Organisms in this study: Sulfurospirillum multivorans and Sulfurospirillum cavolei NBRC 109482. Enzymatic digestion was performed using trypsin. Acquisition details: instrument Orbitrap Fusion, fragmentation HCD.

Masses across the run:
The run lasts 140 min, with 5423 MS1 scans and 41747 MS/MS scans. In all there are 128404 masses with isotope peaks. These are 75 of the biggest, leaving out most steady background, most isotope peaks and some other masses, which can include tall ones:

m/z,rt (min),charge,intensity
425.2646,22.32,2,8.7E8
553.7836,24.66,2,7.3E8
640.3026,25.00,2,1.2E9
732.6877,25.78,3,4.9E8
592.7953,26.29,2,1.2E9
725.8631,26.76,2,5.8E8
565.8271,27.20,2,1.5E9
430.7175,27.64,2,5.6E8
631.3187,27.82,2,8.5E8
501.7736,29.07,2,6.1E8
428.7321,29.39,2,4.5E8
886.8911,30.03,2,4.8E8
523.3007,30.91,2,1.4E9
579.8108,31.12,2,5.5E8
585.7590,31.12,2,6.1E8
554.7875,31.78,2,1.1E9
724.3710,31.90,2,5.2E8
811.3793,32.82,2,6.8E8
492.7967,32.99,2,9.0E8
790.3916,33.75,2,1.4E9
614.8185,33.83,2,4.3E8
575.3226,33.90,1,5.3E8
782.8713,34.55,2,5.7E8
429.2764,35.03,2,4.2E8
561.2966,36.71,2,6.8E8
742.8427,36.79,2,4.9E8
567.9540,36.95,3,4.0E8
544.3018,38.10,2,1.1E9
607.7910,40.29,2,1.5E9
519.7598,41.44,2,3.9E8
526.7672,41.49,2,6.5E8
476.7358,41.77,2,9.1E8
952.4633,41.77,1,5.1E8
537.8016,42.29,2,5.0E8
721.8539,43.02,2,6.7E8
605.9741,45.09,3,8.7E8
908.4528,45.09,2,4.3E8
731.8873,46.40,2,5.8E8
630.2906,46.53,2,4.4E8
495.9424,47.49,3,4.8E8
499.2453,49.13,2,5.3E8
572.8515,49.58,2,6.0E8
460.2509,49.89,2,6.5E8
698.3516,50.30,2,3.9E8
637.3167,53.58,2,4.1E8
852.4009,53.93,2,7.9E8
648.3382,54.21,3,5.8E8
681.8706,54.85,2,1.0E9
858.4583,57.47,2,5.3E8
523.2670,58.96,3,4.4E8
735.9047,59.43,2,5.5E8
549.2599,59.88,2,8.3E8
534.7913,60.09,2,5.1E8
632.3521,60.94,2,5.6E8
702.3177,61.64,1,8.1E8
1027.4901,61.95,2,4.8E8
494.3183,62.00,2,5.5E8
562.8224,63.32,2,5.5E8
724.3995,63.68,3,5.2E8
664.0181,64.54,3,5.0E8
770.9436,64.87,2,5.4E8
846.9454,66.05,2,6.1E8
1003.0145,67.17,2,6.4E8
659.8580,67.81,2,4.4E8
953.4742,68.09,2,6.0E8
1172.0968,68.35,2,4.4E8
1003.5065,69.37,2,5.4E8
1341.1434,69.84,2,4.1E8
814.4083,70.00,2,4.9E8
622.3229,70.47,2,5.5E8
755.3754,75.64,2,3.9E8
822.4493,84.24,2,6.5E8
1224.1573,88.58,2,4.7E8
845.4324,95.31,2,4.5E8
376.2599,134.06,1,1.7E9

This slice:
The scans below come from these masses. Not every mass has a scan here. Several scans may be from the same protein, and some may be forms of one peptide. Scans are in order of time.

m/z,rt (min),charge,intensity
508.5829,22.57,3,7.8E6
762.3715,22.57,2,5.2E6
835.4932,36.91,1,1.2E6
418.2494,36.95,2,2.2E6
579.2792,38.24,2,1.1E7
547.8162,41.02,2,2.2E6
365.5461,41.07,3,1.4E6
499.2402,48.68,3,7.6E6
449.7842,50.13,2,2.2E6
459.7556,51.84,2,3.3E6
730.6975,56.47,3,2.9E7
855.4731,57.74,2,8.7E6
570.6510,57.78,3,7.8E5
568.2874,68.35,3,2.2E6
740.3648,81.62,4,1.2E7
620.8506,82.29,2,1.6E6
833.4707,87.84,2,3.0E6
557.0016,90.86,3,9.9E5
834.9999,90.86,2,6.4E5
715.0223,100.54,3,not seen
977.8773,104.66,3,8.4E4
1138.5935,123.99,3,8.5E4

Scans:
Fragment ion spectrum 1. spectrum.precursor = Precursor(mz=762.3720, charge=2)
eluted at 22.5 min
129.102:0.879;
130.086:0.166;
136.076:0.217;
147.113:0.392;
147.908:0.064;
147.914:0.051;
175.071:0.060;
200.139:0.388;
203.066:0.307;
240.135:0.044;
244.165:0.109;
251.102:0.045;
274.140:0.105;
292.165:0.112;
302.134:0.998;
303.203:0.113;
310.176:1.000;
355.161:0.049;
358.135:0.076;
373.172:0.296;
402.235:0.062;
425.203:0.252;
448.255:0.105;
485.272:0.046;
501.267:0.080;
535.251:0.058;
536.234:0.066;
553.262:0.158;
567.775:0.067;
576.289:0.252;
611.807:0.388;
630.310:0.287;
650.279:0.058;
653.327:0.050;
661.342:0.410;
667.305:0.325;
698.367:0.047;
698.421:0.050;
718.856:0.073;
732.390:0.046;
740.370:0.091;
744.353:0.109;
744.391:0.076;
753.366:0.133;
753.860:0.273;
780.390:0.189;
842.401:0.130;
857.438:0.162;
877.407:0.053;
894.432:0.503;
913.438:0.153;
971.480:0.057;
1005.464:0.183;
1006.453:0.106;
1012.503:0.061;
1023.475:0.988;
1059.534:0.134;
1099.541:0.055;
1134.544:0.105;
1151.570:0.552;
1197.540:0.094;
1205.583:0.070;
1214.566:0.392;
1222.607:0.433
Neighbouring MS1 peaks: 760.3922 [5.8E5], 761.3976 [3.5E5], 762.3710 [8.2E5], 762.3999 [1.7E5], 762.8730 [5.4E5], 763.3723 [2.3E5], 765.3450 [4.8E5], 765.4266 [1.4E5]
Sequences that fit: {"SDVAKENLNQDYK": "almost certain, 99%"}
Peaks accounted for: [(310.176, "y2"), (302.134, "b3"), (1023.475, "y8"), (129.102, "y1-H2O"), (1151.570, "y9"), (894.432, "y7"), (1222.607, "y10"), (661.342, "y11++"), (147.113, "y1"), (1214.566, "b11"), (200.139, "AK internal"), (611.807, "y10++"), (667.305, "y5"), (203.066, "b2"), (373.172, "b4"), (630.310, "b6"), (753.860, "p-NH3++"), (425.203, "y3"), (576.289, "y9++"), (136.076, "immonium Y"), (780.390, "y6"), (1005.464, "y8-H2O"), (130.086, "y1-NH3"), (857.438, "b8"), (553.262, "y4"), (753.366, "p-H2O++"), (292.165, "y2-H2O"), (744.353, "b7"), (1006.453, "y8-NH3"), (1134.544, "y9-NH3"), (274.140, "a3"), (1197.540, "b11-NH3"), (501.267, "b5"), (358.135, "NQD internal"), (718.856, "y12++"), (1205.583, "y10-NH3"), (567.775, "y9-NH3++"), (536.234, "y4-NH3"), (175.071, "a2"), (535.251, "y4-H2O"), (650.279, "y5-NH3"), (971.480, "b9"), (1099.541, "b10"), (877.407, "y7-NH3"), (355.161, "b4-H2O"), (485.272, "KENL internal")]

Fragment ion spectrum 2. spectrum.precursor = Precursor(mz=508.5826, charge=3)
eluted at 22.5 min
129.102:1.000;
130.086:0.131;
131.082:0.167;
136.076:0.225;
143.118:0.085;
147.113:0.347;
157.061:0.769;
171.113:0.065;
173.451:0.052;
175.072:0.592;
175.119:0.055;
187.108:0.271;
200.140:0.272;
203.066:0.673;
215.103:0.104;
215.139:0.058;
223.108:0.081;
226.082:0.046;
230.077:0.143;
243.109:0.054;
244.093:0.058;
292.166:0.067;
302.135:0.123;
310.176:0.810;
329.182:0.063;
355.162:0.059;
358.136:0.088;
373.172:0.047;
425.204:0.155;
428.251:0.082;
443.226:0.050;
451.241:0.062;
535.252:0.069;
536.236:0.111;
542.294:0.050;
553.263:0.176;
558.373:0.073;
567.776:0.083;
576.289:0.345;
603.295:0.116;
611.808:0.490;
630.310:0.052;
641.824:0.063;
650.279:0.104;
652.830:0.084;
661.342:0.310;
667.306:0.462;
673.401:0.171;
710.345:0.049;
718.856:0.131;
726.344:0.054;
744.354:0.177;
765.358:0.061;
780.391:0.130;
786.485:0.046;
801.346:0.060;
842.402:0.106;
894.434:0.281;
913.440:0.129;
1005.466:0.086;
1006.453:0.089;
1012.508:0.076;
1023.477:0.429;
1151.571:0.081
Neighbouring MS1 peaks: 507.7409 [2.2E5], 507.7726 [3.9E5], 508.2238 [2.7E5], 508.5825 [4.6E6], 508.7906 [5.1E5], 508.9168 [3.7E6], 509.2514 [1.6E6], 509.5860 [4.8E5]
Same neutral mass as scan 1, at another charge and at about the same time. Recurring here: that scan's y6, y7, y8, y9, y9++, y10++, y11++ and y12++.
Sequences that fit: {"SDVAKENLNQDYK": "almost certain, 99%"}
Peaks accounted for: [(129.102, "y1-H2O"), (310.176, "y2"), (203.066, "b2"), (175.072, "a2"), (611.808, "y10++"), (667.306, "y5"), (1023.477, "y8"), (147.113, "y1"), (576.289, "y9++"), (661.342, "y11++"), (894.434, "y7"), (200.140, "AK internal"), (187.108, "DV-CO internal"), (136.076, "immonium Y"), (744.354, "b7"), (553.263, "y4"), (425.204, "y3"), (130.086, "y1-NH3"), (718.856, "y12++"), (780.391, "y6"), (302.135, "b3"), (603.295, "y10-NH3++"), (536.236, "y4-NH3"), (215.103, "DV internal"), (650.279, "y5-NH3"), (1006.453, "y8-NH3"), (358.136, "NQD internal"), (1005.466, "y8-H2O"), (143.118, "VA-CO internal"), (652.830, "y11-NH3++"), (567.776, "y9-NH3++"), (428.251, "VAKE internal"), (1151.571, "y9"), (535.252, "y4-H2O"), (292.166, "y2-H2O"), (171.113, "VA internal"), (329.182, "AKE internal"), (355.162, "b4-H2O"), (244.093, "EN internal"), (243.109, "NQ internal"), (726.344, "b7-H2O"), (630.310, "b6"), (443.226, "AKEN internal"), (710.345, "y12-NH3++"), (373.172, "b4"), (226.082, "EN-H2O internal")]

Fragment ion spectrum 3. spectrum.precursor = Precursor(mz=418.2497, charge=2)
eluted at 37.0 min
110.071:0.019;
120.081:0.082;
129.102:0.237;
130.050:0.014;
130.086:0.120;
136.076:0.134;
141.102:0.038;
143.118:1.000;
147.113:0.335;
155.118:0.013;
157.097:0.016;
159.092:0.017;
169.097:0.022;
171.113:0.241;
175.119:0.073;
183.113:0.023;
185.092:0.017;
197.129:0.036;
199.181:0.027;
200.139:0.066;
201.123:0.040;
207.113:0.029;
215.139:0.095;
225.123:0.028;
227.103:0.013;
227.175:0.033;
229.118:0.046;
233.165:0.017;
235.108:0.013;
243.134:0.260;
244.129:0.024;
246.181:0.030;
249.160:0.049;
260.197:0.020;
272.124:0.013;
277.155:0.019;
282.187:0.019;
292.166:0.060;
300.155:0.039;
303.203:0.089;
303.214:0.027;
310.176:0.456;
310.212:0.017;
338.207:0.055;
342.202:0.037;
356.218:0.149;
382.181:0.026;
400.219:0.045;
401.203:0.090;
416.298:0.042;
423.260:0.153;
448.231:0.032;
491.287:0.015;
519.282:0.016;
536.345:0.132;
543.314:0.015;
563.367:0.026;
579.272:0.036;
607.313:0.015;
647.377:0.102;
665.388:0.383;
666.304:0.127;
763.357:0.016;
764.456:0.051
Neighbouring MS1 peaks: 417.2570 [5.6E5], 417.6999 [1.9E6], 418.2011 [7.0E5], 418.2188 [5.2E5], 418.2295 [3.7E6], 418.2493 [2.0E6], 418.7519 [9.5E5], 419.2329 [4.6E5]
Sequences that fit: {"AVELLYK": "almost certain, 99%"}
Peaks accounted for: [(143.118, "a2"), (310.176, "y2"), (665.388, "y5"), (147.113, "y1"), (243.134, "EL internal"), (171.113, "b2"), (129.102, "y1-H2O"), (423.260, "y3"), (356.218, "ELL internal"), (136.076, "immonium Y"), (536.345, "y4"), (130.086, "y1-NH3"), (647.377, "y5-H2O"), (215.139, "EL-CO internal"), (292.166, "y2-H2O"), (338.207, "ELL-H2O internal"), (764.456, "y6"), (249.160, "LY-CO internal"), (229.118, "VE internal"), (201.123, "VE-CO internal"), (300.155, "b3"), (342.202, "VEL internal"), (227.175, "LL internal"), (225.123, "EL-H2O internal"), (199.181, "LL-CO internal"), (277.155, "LY internal"), (519.282, "ELLY internal")]

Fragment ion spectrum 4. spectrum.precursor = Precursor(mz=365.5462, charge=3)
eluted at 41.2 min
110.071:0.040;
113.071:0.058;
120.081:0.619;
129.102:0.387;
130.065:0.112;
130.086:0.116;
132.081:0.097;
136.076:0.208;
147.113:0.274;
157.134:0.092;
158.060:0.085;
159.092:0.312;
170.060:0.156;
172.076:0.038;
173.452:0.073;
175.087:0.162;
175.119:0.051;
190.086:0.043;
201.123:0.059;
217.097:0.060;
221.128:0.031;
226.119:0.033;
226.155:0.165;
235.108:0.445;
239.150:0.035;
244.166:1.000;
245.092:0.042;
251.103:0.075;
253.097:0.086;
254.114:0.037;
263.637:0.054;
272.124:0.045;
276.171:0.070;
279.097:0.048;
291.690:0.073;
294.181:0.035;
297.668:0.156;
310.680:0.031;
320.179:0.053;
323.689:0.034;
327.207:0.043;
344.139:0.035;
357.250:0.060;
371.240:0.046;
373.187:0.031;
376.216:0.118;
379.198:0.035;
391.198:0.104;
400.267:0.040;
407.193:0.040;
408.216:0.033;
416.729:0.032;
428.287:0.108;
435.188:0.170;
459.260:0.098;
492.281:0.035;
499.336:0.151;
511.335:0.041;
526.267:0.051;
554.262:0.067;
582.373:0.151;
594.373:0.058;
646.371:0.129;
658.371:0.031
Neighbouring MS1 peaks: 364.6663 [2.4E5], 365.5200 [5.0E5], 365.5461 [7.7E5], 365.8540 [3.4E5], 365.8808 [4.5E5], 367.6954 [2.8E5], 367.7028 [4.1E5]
Sequences that fit: {"FKDYIAIPK": "almost certain, 99%"}
Peaks accounted for: [(244.166, "y2"), (120.081, "immonium F"), (129.102, "y1-H2O"), (147.113, "y1"), (136.076, "immonium Y"), (226.155, "y2-H2O"), (130.086, "y1-NH3"), (428.287, "y4"), (391.198, "b3"), (276.171, "b2"), (554.262, "b4"), (357.250, "y3"), (526.267, "a4"), (407.193, "KDY internal"), (373.187, "b3-H2O")]

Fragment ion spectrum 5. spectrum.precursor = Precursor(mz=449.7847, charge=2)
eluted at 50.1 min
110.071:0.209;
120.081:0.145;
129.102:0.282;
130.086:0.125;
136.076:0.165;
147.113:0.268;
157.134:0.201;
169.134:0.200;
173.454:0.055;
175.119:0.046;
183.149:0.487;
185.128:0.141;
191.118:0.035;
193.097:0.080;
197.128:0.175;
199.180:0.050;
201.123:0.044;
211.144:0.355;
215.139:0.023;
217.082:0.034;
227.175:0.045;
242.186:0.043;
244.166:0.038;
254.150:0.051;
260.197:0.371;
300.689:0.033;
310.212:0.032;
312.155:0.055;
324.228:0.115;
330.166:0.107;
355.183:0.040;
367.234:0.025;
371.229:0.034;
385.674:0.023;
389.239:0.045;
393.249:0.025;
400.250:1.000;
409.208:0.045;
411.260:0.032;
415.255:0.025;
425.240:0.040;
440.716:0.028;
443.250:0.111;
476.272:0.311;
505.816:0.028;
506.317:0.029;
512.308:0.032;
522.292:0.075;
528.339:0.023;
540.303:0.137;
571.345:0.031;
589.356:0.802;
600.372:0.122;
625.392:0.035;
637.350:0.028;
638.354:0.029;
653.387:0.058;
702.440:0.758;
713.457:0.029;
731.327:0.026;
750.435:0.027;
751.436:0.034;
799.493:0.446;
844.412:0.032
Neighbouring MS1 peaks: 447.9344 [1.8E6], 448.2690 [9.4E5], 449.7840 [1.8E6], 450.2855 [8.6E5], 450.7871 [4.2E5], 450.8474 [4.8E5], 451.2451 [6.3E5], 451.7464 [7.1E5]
Sequences that fit: {"VPLLSELK": "almost certain, 99%"}
Peaks accounted for: [(400.250, "y7++"), (589.356, "y5"), (702.440, "y6"), (183.149, "PL-CO internal"), (799.493, "y7"), (260.197, "y2"), (211.144, "PL internal"), (476.272, "y4"), (129.102, "y1-H2O"), (147.113, "y1"), (169.134, "a2"), (197.128, "b2"), (540.303, "PLLSE internal"), (130.086, "y1-NH3"), (324.228, "PLL internal"), (443.250, "LLSE internal"), (330.166, "LSE internal"), (653.387, "PLLSEL internal"), (312.155, "LSE-H2O internal"), (199.180, "LL-CO internal"), (389.239, "y3"), (227.175, "LL internal"), (201.123, "LS internal"), (242.186, "y2-H2O"), (217.082, "SE internal"), (371.229, "y3-H2O"), (310.212, "b3"), (411.260, "PLLS internal"), (571.345, "y5-H2O")]

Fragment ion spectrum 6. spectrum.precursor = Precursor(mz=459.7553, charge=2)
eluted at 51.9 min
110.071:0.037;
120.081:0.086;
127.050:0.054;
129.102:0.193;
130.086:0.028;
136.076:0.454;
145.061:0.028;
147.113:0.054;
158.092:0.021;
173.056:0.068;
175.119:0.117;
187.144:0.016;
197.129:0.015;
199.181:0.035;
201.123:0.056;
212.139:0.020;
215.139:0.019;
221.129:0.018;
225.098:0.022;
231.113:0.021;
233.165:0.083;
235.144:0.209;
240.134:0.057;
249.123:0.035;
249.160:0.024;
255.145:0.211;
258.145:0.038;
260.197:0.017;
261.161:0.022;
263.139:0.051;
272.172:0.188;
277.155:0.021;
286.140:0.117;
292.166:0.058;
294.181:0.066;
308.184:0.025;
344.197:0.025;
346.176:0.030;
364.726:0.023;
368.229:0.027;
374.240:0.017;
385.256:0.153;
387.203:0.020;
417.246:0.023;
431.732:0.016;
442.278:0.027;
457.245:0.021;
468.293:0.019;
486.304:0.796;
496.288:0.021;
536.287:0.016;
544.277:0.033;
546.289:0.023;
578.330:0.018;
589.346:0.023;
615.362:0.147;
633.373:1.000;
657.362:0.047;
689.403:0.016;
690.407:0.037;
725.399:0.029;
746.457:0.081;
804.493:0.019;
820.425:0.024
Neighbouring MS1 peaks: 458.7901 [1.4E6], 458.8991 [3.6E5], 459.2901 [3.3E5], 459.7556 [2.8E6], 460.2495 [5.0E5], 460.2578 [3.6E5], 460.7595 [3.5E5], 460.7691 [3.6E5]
Sequences that fit: {"GDIFTLPR": "almost certain, 99%"}
Peaks accounted for: [(633.373, "y5"), (486.304, "y4"), (255.145, "y2-NH3"), (235.144, "y4-NH3++"), (272.172, "y2"), (385.256, "y3"), (615.362, "y5-H2O"), (175.119, "y1"), (286.140, "b3"), (120.081, "immonium F"), (233.165, "IF-CO internal"), (746.457, "y6"), (173.056, "b2"), (258.145, "a3"), (249.123, "FT internal"), (145.061, "a2"), (368.229, "y3-NH3"), (308.184, "y5-H2O++"), (364.726, "y6-H2O++"), (261.161, "IF internal"), (231.113, "FT-H2O internal"), (158.092, "y1-NH3"), (215.139, "TL internal"), (468.293, "y4-H2O"), (221.129, "FT-CO internal"), (187.144, "TL-CO internal"), (197.129, "TL-H2O internal")]

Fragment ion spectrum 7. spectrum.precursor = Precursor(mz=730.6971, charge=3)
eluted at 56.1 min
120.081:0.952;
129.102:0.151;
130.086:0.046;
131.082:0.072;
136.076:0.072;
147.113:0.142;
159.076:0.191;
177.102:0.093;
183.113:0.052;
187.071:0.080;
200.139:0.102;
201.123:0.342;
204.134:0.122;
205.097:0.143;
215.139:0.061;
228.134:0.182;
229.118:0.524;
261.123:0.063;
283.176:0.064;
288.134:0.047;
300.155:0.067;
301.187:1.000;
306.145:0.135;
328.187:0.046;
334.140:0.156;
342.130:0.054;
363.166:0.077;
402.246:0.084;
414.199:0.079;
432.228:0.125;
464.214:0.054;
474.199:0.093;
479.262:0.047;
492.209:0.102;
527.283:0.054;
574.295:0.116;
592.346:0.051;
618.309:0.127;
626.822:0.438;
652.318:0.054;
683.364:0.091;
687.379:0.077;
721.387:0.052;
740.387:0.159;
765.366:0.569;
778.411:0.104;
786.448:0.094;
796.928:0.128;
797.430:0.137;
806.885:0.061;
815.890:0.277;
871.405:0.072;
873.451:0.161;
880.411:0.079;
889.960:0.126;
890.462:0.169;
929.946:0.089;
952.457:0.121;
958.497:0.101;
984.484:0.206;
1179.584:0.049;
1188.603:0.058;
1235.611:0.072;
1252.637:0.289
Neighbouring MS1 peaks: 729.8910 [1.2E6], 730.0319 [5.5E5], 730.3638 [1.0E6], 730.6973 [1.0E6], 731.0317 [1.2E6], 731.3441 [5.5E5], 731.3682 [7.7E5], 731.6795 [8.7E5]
Sequences that fit: unknown

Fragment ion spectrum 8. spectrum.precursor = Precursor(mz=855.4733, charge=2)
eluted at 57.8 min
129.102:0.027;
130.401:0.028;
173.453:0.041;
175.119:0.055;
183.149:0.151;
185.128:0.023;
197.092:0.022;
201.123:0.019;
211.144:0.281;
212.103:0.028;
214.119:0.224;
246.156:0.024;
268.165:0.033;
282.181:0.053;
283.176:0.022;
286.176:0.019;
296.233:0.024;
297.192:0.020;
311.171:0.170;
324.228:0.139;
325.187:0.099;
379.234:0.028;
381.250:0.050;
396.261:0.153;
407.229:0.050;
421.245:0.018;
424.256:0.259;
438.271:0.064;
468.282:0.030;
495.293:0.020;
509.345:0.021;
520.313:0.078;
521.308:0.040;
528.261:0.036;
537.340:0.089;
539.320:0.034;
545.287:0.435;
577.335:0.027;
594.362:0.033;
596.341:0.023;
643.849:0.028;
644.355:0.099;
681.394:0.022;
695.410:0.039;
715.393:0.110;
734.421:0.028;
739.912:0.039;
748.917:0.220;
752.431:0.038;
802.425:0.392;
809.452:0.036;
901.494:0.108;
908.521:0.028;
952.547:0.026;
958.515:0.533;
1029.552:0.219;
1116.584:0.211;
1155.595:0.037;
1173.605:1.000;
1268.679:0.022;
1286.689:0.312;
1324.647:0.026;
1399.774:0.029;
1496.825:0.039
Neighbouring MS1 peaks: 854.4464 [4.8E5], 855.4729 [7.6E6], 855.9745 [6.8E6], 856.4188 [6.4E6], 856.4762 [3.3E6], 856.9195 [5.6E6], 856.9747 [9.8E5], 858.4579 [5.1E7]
Sequences that fit: {"VNPLIGSAGVSAVPMAAR": "almost certain, 99%"}
Peaks accounted for: [(1173.605, "y13"), (958.515, "y10"), (545.287, "y5"), (802.425, "y8"), (1286.689, "y14"), (211.144, "PL internal"), (424.256, "b4"), (214.119, "b2"), (748.917, "y16++"), (1029.552, "y11"), (1116.584, "y12"), (311.171, "b3"), (396.261, "a4"), (183.149, "PL-CO internal"), (324.228, "PLI internal"), (715.393, "y7"), (901.494, "y9"), (325.187, "NPL internal"), (644.355, "y6"), (537.340, "b5"), (520.313, "b5-NH3"), (438.271, "NPLI internal"), (175.119, "y1"), (407.229, "b4-NH3"), (381.250, "PLIG internal"), (739.912, "y16-H2O++"), (1496.825, "y16"), (752.431, "b8"), (1155.595, "y13-H2O"), (528.261, "y5-NH3"), (809.452, "b9"), (539.320, "PLIGSA internal"), (268.165, "AVP internal"), (594.362, "b6"), (468.282, "PLIGS internal"), (1399.774, "y15"), (734.421, "b8-H2O"), (212.103, "NP internal"), (643.849, "y14++"), (908.521, "b10"), (577.335, "b6-NH3"), (246.156, "y2"), (197.092, "b2-NH3"), (283.176, "a3"), (1268.679, "y14-H2O"), (681.394, "b7"), (509.345, "a5")]

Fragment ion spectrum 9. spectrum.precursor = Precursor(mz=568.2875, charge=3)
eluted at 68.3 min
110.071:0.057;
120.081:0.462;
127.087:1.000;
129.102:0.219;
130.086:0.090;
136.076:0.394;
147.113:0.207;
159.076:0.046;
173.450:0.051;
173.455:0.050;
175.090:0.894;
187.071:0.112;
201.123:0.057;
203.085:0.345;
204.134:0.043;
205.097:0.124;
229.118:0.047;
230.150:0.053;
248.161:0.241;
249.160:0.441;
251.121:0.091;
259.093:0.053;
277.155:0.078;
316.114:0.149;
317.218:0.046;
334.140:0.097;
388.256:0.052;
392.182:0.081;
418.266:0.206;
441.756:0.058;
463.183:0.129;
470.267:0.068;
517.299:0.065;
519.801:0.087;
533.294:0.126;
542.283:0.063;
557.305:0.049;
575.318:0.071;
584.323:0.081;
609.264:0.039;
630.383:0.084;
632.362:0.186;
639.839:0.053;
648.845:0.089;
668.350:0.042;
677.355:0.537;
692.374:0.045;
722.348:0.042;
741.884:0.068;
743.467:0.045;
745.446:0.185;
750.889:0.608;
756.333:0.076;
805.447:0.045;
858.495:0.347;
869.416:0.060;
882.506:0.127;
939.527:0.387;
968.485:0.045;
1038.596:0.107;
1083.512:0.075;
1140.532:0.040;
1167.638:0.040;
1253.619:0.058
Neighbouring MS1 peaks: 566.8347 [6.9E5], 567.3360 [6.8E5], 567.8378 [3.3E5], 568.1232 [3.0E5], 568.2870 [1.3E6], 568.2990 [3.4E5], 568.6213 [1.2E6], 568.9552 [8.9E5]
Sequences that fit: {"AMFGEEVGHLVDGLTK": "almost certain, 99%"}
Peaks accounted for: [(175.090, "a2"), (750.889, "y14++"), (677.355, "y13++"), (120.081, "immonium F"), (939.527, "y9"), (203.085, "b2"), (248.161, "y2"), (129.102, "y1-H2O"), (147.113, "y1"), (418.266, "y4"), (632.362, "y6"), (745.446, "y7"), (316.114, "GEE internal"), (463.183, "FGEE internal"), (882.506, "y8"), (533.294, "y5"), (205.097, "FG internal"), (187.071, "GE internal"), (1038.596, "y10"), (334.140, "FGE internal"), (130.086, "y1-NH3"), (648.845, "y12++"), (519.801, "y10++"), (584.323, "y11++"), (575.318, "y11-H2O++"), (470.267, "y9++"), (741.884, "y14-H2O++"), (441.756, "y8++"), (110.071, "immonium H"), (201.123, "y4-NH3++"), (639.839, "y12-H2O++"), (259.093, "EE internal"), (230.150, "y2-H2O"), (229.118, "EV internal"), (159.076, "GE-CO internal"), (668.350, "y13-H2O++"), (1167.638, "y11")]

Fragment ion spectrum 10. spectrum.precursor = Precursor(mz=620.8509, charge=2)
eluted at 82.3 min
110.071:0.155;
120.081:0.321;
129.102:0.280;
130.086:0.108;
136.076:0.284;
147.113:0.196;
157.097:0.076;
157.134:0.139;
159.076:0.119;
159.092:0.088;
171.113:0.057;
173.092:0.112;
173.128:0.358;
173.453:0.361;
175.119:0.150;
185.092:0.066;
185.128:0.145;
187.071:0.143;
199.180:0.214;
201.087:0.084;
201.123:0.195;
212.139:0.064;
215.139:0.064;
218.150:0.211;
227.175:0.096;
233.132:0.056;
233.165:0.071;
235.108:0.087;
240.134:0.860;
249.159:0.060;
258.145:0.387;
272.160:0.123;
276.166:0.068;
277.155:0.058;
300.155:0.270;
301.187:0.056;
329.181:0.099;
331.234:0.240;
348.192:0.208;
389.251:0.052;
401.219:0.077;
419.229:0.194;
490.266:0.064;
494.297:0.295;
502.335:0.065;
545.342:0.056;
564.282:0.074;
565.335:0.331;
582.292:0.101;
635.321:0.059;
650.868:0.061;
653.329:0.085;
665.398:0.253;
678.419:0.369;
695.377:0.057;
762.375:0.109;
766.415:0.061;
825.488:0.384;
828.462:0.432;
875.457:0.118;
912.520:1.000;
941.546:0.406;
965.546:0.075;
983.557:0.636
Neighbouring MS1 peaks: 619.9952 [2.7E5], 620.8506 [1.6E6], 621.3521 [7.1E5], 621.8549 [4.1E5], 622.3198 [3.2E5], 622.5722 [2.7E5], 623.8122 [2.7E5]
Sequences that fit: {"GSLASFLAYLAK": "almost certain, 99%"}
Peaks accounted for: [(912.520, "y8"), (240.134, "b3-H2O"), (983.557, "y9"), (258.145, "b3"), (825.488, "y7"), (678.419, "y6"), (565.335, "y5"), (120.081, "immonium F"), (494.297, "y4"), (136.076, "immonium Y"), (129.102, "y1-H2O"), (331.234, "y3"), (218.150, "y2"), (348.192, "SFL internal"), (147.113, "y1"), (201.123, "y2-NH3"), (419.229, "LASF internal"), (185.128, "LA internal"), (157.134, "LA-CO internal"), (272.160, "SLA internal"), (159.076, "AS internal"), (130.086, "y1-NH3"), (329.181, "b4"), (235.108, "SF internal"), (965.546, "y9-H2O"), (249.159, "YL-CO internal"), (277.155, "YL internal"), (301.187, "a4")]

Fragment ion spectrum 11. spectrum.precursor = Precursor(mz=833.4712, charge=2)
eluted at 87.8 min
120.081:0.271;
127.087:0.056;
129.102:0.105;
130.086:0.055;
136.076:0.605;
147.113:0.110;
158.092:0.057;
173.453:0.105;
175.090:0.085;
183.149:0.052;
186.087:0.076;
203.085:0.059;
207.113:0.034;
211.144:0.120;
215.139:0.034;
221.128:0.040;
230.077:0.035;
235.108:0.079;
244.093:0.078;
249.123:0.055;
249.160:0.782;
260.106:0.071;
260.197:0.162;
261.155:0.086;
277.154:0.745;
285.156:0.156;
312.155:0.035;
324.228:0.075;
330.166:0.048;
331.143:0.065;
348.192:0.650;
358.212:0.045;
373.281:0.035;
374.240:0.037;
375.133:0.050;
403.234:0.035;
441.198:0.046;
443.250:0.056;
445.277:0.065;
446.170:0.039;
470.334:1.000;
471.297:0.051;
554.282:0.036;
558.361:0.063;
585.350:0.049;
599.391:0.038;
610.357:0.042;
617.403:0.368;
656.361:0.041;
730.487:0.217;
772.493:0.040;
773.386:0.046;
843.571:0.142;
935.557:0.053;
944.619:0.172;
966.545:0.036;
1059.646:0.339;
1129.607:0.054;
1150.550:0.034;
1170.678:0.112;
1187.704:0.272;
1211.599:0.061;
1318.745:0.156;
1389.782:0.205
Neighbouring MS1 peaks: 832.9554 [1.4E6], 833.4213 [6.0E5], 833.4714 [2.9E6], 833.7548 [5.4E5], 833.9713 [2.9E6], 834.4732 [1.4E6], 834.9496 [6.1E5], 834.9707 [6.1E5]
Sequences that fit: {"LYAMQDTLLFPLLK": "almost certain, 99%"}
Peaks accounted for: [(470.334, "y4"), (249.160, "a2"), (277.154, "b2"), (348.192, "b3"), (136.076, "immonium Y"), (617.403, "y5"), (1059.646, "y9"), (1187.704, "y10"), (120.081, "immonium F"), (730.487, "y6"), (1389.782, "y12"), (944.619, "y8"), (260.197, "y2"), (1318.745, "y11"), (843.571, "y7"), (211.144, "PL internal"), (1170.678, "y10-NH3"), (147.113, "y1"), (129.102, "y1-H2O"), (175.090, "AM-CO internal"), (235.108, "YA internal"), (244.093, "QD internal"), (324.228, "PLL internal"), (260.106, "MQ internal"), (331.143, "AMQ internal"), (203.085, "AM internal"), (443.250, "DTLL internal"), (130.086, "y1-NH3"), (183.149, "PL-CO internal"), (471.297, "LLFP internal"), (375.133, "MQD internal"), (585.350, "y10-H2O++"), (330.166, "DTL internal"), (358.212, "LFP internal"), (446.170, "AMQD internal"), (373.281, "y3"), (312.155, "DTL-H2O internal"), (215.139, "TL internal"), (207.113, "YA-CO internal")]
Further peaks fit a co-eluting peptide: NAVFYGASNFTFDGAYTILAINK, charge 3, m/z 833.09; its peaks: b2 186.087, y2 261.155, b3 285.156, y3 374.240, y4 445.277, y5 558.361, y7 772.493, y8 935.557

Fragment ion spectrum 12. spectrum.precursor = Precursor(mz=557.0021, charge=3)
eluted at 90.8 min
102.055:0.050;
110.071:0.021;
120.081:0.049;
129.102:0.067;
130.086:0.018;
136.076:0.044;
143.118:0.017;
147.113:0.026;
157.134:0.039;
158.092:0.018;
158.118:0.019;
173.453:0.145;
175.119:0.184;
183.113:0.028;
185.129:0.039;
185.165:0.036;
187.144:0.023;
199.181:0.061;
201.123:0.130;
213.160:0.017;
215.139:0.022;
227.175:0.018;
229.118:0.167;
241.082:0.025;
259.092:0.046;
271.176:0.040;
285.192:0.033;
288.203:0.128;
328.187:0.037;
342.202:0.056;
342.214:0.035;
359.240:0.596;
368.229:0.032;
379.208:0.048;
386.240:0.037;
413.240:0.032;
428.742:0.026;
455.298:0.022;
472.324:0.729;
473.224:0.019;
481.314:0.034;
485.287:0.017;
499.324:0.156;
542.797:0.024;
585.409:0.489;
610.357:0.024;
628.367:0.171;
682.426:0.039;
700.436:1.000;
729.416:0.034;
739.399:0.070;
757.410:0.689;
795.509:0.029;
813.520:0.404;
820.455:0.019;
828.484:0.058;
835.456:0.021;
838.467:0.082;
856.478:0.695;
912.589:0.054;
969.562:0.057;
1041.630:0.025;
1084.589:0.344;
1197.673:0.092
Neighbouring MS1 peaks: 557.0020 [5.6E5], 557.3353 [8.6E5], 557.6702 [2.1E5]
Sequences that fit: {"KGVTIEEVLDLLAIR": "almost certain, 99%"}
Peaks accounted for: [(700.436, "y6"), (472.324, "y4"), (856.478, "b8"), (757.410, "b7"), (359.240, "y3"), (585.409, "y5"), (813.520, "y7"), (1084.589, "b10"), (175.119, "y1"), (628.367, "b6"), (229.118, "EV internal"), (499.324, "b5"), (201.123, "VT internal"), (288.203, "y2"), (1197.673, "b11"), (838.467, "b8-H2O"), (739.399, "b7-H2O"), (199.181, "LL-CO internal"), (828.484, "a8"), (969.562, "b9"), (342.202, "EVL internal"), (912.589, "y8"), (102.055, "immonium E"), (379.208, "b7++"), (259.092, "EE internal"), (271.176, "y2-NH3"), (185.129, "LA internal"), (157.134, "LA-CO internal"), (682.426, "y6-H2O"), (328.187, "VLD internal"), (386.240, "b4"), (185.165, "VL-CO internal"), (342.214, "y3-NH3"), (729.416, "a7"), (481.314, "b5-H2O"), (285.192, "b3"), (413.240, "DLLA internal"), (368.229, "b4-H2O"), (795.509, "y7-H2O"), (183.113, "VT-H2O internal"), (428.742, "b8++"), (1041.630, "y9"), (241.082, "EE-H2O internal"), (542.797, "b10++"), (610.357, "b6-H2O"), (187.144, "TI-CO internal"), (455.298, "y4-NH3"), (215.139, "TI internal"), (473.224, "TIEE internal"), (227.175, "LL internal"), (158.092, "y1-NH3"), (485.287, "b9++"), (213.160, "VL internal")]

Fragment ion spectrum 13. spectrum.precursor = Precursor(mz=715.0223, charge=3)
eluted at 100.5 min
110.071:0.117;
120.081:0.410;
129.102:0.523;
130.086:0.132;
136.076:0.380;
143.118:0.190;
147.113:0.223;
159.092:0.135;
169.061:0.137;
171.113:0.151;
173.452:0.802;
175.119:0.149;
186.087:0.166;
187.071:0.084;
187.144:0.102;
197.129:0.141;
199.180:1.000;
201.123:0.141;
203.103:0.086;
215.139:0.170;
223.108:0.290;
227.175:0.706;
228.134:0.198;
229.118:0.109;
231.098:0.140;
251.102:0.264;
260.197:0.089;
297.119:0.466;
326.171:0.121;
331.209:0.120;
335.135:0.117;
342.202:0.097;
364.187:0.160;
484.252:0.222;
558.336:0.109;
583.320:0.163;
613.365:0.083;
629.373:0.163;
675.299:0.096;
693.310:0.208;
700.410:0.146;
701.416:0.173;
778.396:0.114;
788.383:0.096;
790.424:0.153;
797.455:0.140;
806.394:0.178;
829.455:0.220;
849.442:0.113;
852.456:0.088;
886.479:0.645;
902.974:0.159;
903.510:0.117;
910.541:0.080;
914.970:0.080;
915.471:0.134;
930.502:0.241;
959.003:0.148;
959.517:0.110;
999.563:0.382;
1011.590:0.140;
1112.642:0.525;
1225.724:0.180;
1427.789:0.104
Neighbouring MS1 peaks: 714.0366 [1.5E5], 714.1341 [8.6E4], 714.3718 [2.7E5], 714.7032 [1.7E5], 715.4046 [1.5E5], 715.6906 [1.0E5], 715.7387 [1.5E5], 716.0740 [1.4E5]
Sequences that fit: {"EGQMNDGWLTTLIDKFFK": "almost certain, 99%"}
Peaks accounted for: [(1112.642, "y9"), (129.102, "y1-H2O"), (297.119, "b3-H2O"), (120.081, "immonium F"), (147.113, "y1"), (1225.724, "y10"), (797.455, "y6"), (1011.590, "y8"), (169.061, "b2-H2O"), (159.092, "immonium W"), (915.471, "y15++ iso1"), (130.086, "y1-NH3"), (849.442, "y14++"), (342.202, "LID internal"), (187.071, "b2"), (613.365, "y10++"), (910.541, "y7"), (914.970, "y15++")]
Further peaks fit a co-eluting peptide: SYLIDLNYDITEAANIGVR, charge 3, m/z 714.04; its peaks: y1 175.119, b2 251.102, y3 331.209, b3 364.187, y5 558.336, y6 629.373, y7 700.410, y8 829.455, y9 930.502

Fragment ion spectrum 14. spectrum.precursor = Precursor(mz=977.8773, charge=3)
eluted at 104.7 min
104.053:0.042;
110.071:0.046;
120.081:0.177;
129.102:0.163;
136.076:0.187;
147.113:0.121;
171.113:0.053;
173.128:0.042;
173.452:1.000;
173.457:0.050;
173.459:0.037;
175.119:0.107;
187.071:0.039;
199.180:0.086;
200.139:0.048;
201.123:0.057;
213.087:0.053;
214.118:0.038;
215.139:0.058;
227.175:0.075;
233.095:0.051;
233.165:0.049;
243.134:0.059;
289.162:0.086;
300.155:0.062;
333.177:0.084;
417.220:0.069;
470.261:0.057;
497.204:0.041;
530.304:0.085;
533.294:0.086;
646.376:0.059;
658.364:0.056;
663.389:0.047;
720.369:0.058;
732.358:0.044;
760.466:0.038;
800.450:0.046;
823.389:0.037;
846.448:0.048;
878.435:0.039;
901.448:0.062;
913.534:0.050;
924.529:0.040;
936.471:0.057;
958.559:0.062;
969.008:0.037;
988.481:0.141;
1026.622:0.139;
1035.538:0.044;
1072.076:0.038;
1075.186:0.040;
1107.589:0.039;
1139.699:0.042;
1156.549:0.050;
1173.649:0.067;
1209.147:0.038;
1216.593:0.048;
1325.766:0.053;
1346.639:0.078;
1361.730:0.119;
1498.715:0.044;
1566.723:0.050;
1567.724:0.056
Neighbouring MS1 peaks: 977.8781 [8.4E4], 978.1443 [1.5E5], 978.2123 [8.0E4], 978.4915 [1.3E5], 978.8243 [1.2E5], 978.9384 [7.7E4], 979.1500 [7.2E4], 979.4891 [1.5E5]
Sequences that fit: {"LITSDKVVGIIGEMISTNTAQIISIADK picked at isotope +1": "highly likely, 90%"}
Peaks accounted for: [(129.102, "y1-H2O"), (1026.622, "b10"), (147.113, "y1"), (1361.730, "y13"), (533.294, "y5"), (199.180, "a2"), (530.304, "y10++"), (333.177, "y3"), (227.175, "b2"), (1173.649, "y11"), (300.155, "IGE internal"), (958.559, "y9"), (646.376, "y6"), (1325.766, "b13"), (913.534, "b9"), (663.389, "b13++"), (1139.699, "b11"), (104.053, "immonium M")]

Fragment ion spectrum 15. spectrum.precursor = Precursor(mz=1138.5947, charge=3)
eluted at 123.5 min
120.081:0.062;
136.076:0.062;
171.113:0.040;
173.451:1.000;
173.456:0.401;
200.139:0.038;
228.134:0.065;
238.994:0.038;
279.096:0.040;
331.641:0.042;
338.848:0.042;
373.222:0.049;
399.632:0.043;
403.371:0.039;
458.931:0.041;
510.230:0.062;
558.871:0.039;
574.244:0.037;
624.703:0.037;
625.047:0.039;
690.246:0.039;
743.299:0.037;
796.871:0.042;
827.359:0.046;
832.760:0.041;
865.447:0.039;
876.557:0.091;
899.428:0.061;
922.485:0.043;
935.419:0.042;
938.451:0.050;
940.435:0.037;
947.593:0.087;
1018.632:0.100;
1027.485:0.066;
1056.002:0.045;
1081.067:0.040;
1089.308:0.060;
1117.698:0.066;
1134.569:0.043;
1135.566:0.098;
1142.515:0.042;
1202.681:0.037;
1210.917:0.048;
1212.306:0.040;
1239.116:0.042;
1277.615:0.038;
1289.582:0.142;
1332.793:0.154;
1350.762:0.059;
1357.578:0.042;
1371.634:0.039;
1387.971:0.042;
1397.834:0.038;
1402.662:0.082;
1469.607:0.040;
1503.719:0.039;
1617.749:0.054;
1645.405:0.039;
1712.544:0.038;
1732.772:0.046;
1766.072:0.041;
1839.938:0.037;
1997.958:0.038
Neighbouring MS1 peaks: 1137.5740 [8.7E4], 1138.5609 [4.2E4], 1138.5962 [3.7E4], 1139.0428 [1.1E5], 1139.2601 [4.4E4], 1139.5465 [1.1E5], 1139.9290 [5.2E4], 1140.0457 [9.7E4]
Sequences that fit: {"EDSTNMLLMHAMGPNVAGVIGSAVAAGVLLSIFK": "about even, 60%"}
Peaks accounted for: [(1332.793, "y14"), (1018.632, "y10"), (876.557, "y8"), (947.593, "y9"), (1117.698, "y11"), (120.081, "immonium F"), (935.419, "b18++")]

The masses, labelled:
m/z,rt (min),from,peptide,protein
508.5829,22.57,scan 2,SDVAKENLNQDYK,Oxaloacetate decarboxylase beta chain (A0AA86AM71)
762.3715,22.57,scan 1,SDVAKENLNQDYK,Oxaloacetate decarboxylase beta chain (A0AA86AM71)
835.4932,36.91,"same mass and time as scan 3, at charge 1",AVELLYK,spoT
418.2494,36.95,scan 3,AVELLYK,spoT
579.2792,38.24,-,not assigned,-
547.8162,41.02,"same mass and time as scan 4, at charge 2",FKDYIAIPK,spoT
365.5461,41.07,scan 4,FKDYIAIPK,spoT
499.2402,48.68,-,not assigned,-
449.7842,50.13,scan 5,VPLLSELK,spoT
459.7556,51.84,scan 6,GDIFTLPR,spoT
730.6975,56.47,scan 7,not assigned,-
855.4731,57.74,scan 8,VNPLIGSAGVSAVPMAAR,Oxaloacetate decarboxylase beta chain (A0AA86AM71)
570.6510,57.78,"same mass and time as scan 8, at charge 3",VNPLIGSAGVSAVPMAAR,Oxaloacetate decarboxylase beta chain (A0AA86AM71)
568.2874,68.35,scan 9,AMFGEEVGHLVDGLTK,spoT
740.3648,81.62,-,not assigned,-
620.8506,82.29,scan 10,GSLASFLAYLAK,spoT
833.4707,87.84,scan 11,LYAMQDTLLFPLLK,spoT
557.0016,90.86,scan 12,KGVTIEEVLDLLAIR,spoT
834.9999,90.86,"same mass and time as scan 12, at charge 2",KGVTIEEVLDLLAIR,spoT
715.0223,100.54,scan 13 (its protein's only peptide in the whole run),EGQMNDGWLTTLIDKFFK,Hemerythrin-like metal-binding domain protein (A0AA86AMQ3) (rests on one peptide)
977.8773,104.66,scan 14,LITSDKVVGIIGEMISTNTAQIISIADK picked at isotope +1,"Branched-chain amino acid binding protein, LivJ-like (A0AA86AN70)"
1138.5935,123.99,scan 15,EDSTNMLLMHAMGPNVAGVIGSAVAAGVLLSIFK (uncertain),"Oxaloacetate decarboxylase beta chain (A0AA86AM71), if the peptide is right"

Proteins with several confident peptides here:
- Scans 1, 2 and 8: 2 peptides of Oxaloacetate decarboxylase beta chain (SMUL_0790, A0AA86AM71). These scans cover residues 24-36 and 377-394 of its 436 residues. Scan 15 may belong here too.
- Scans 3, 4, 5, 6, 9, 10, 11 and 12: 8 peptides of Guanosine-3',5'-bis(Diphosphate) 3'-pyrophosphohydrolase (spoT, A0AA86AKH7). These scans cover residues 17-23, 95-110, 269-283, 310-318, 407-414, 443-450, 545-558 and 650-661 of its 718 residues.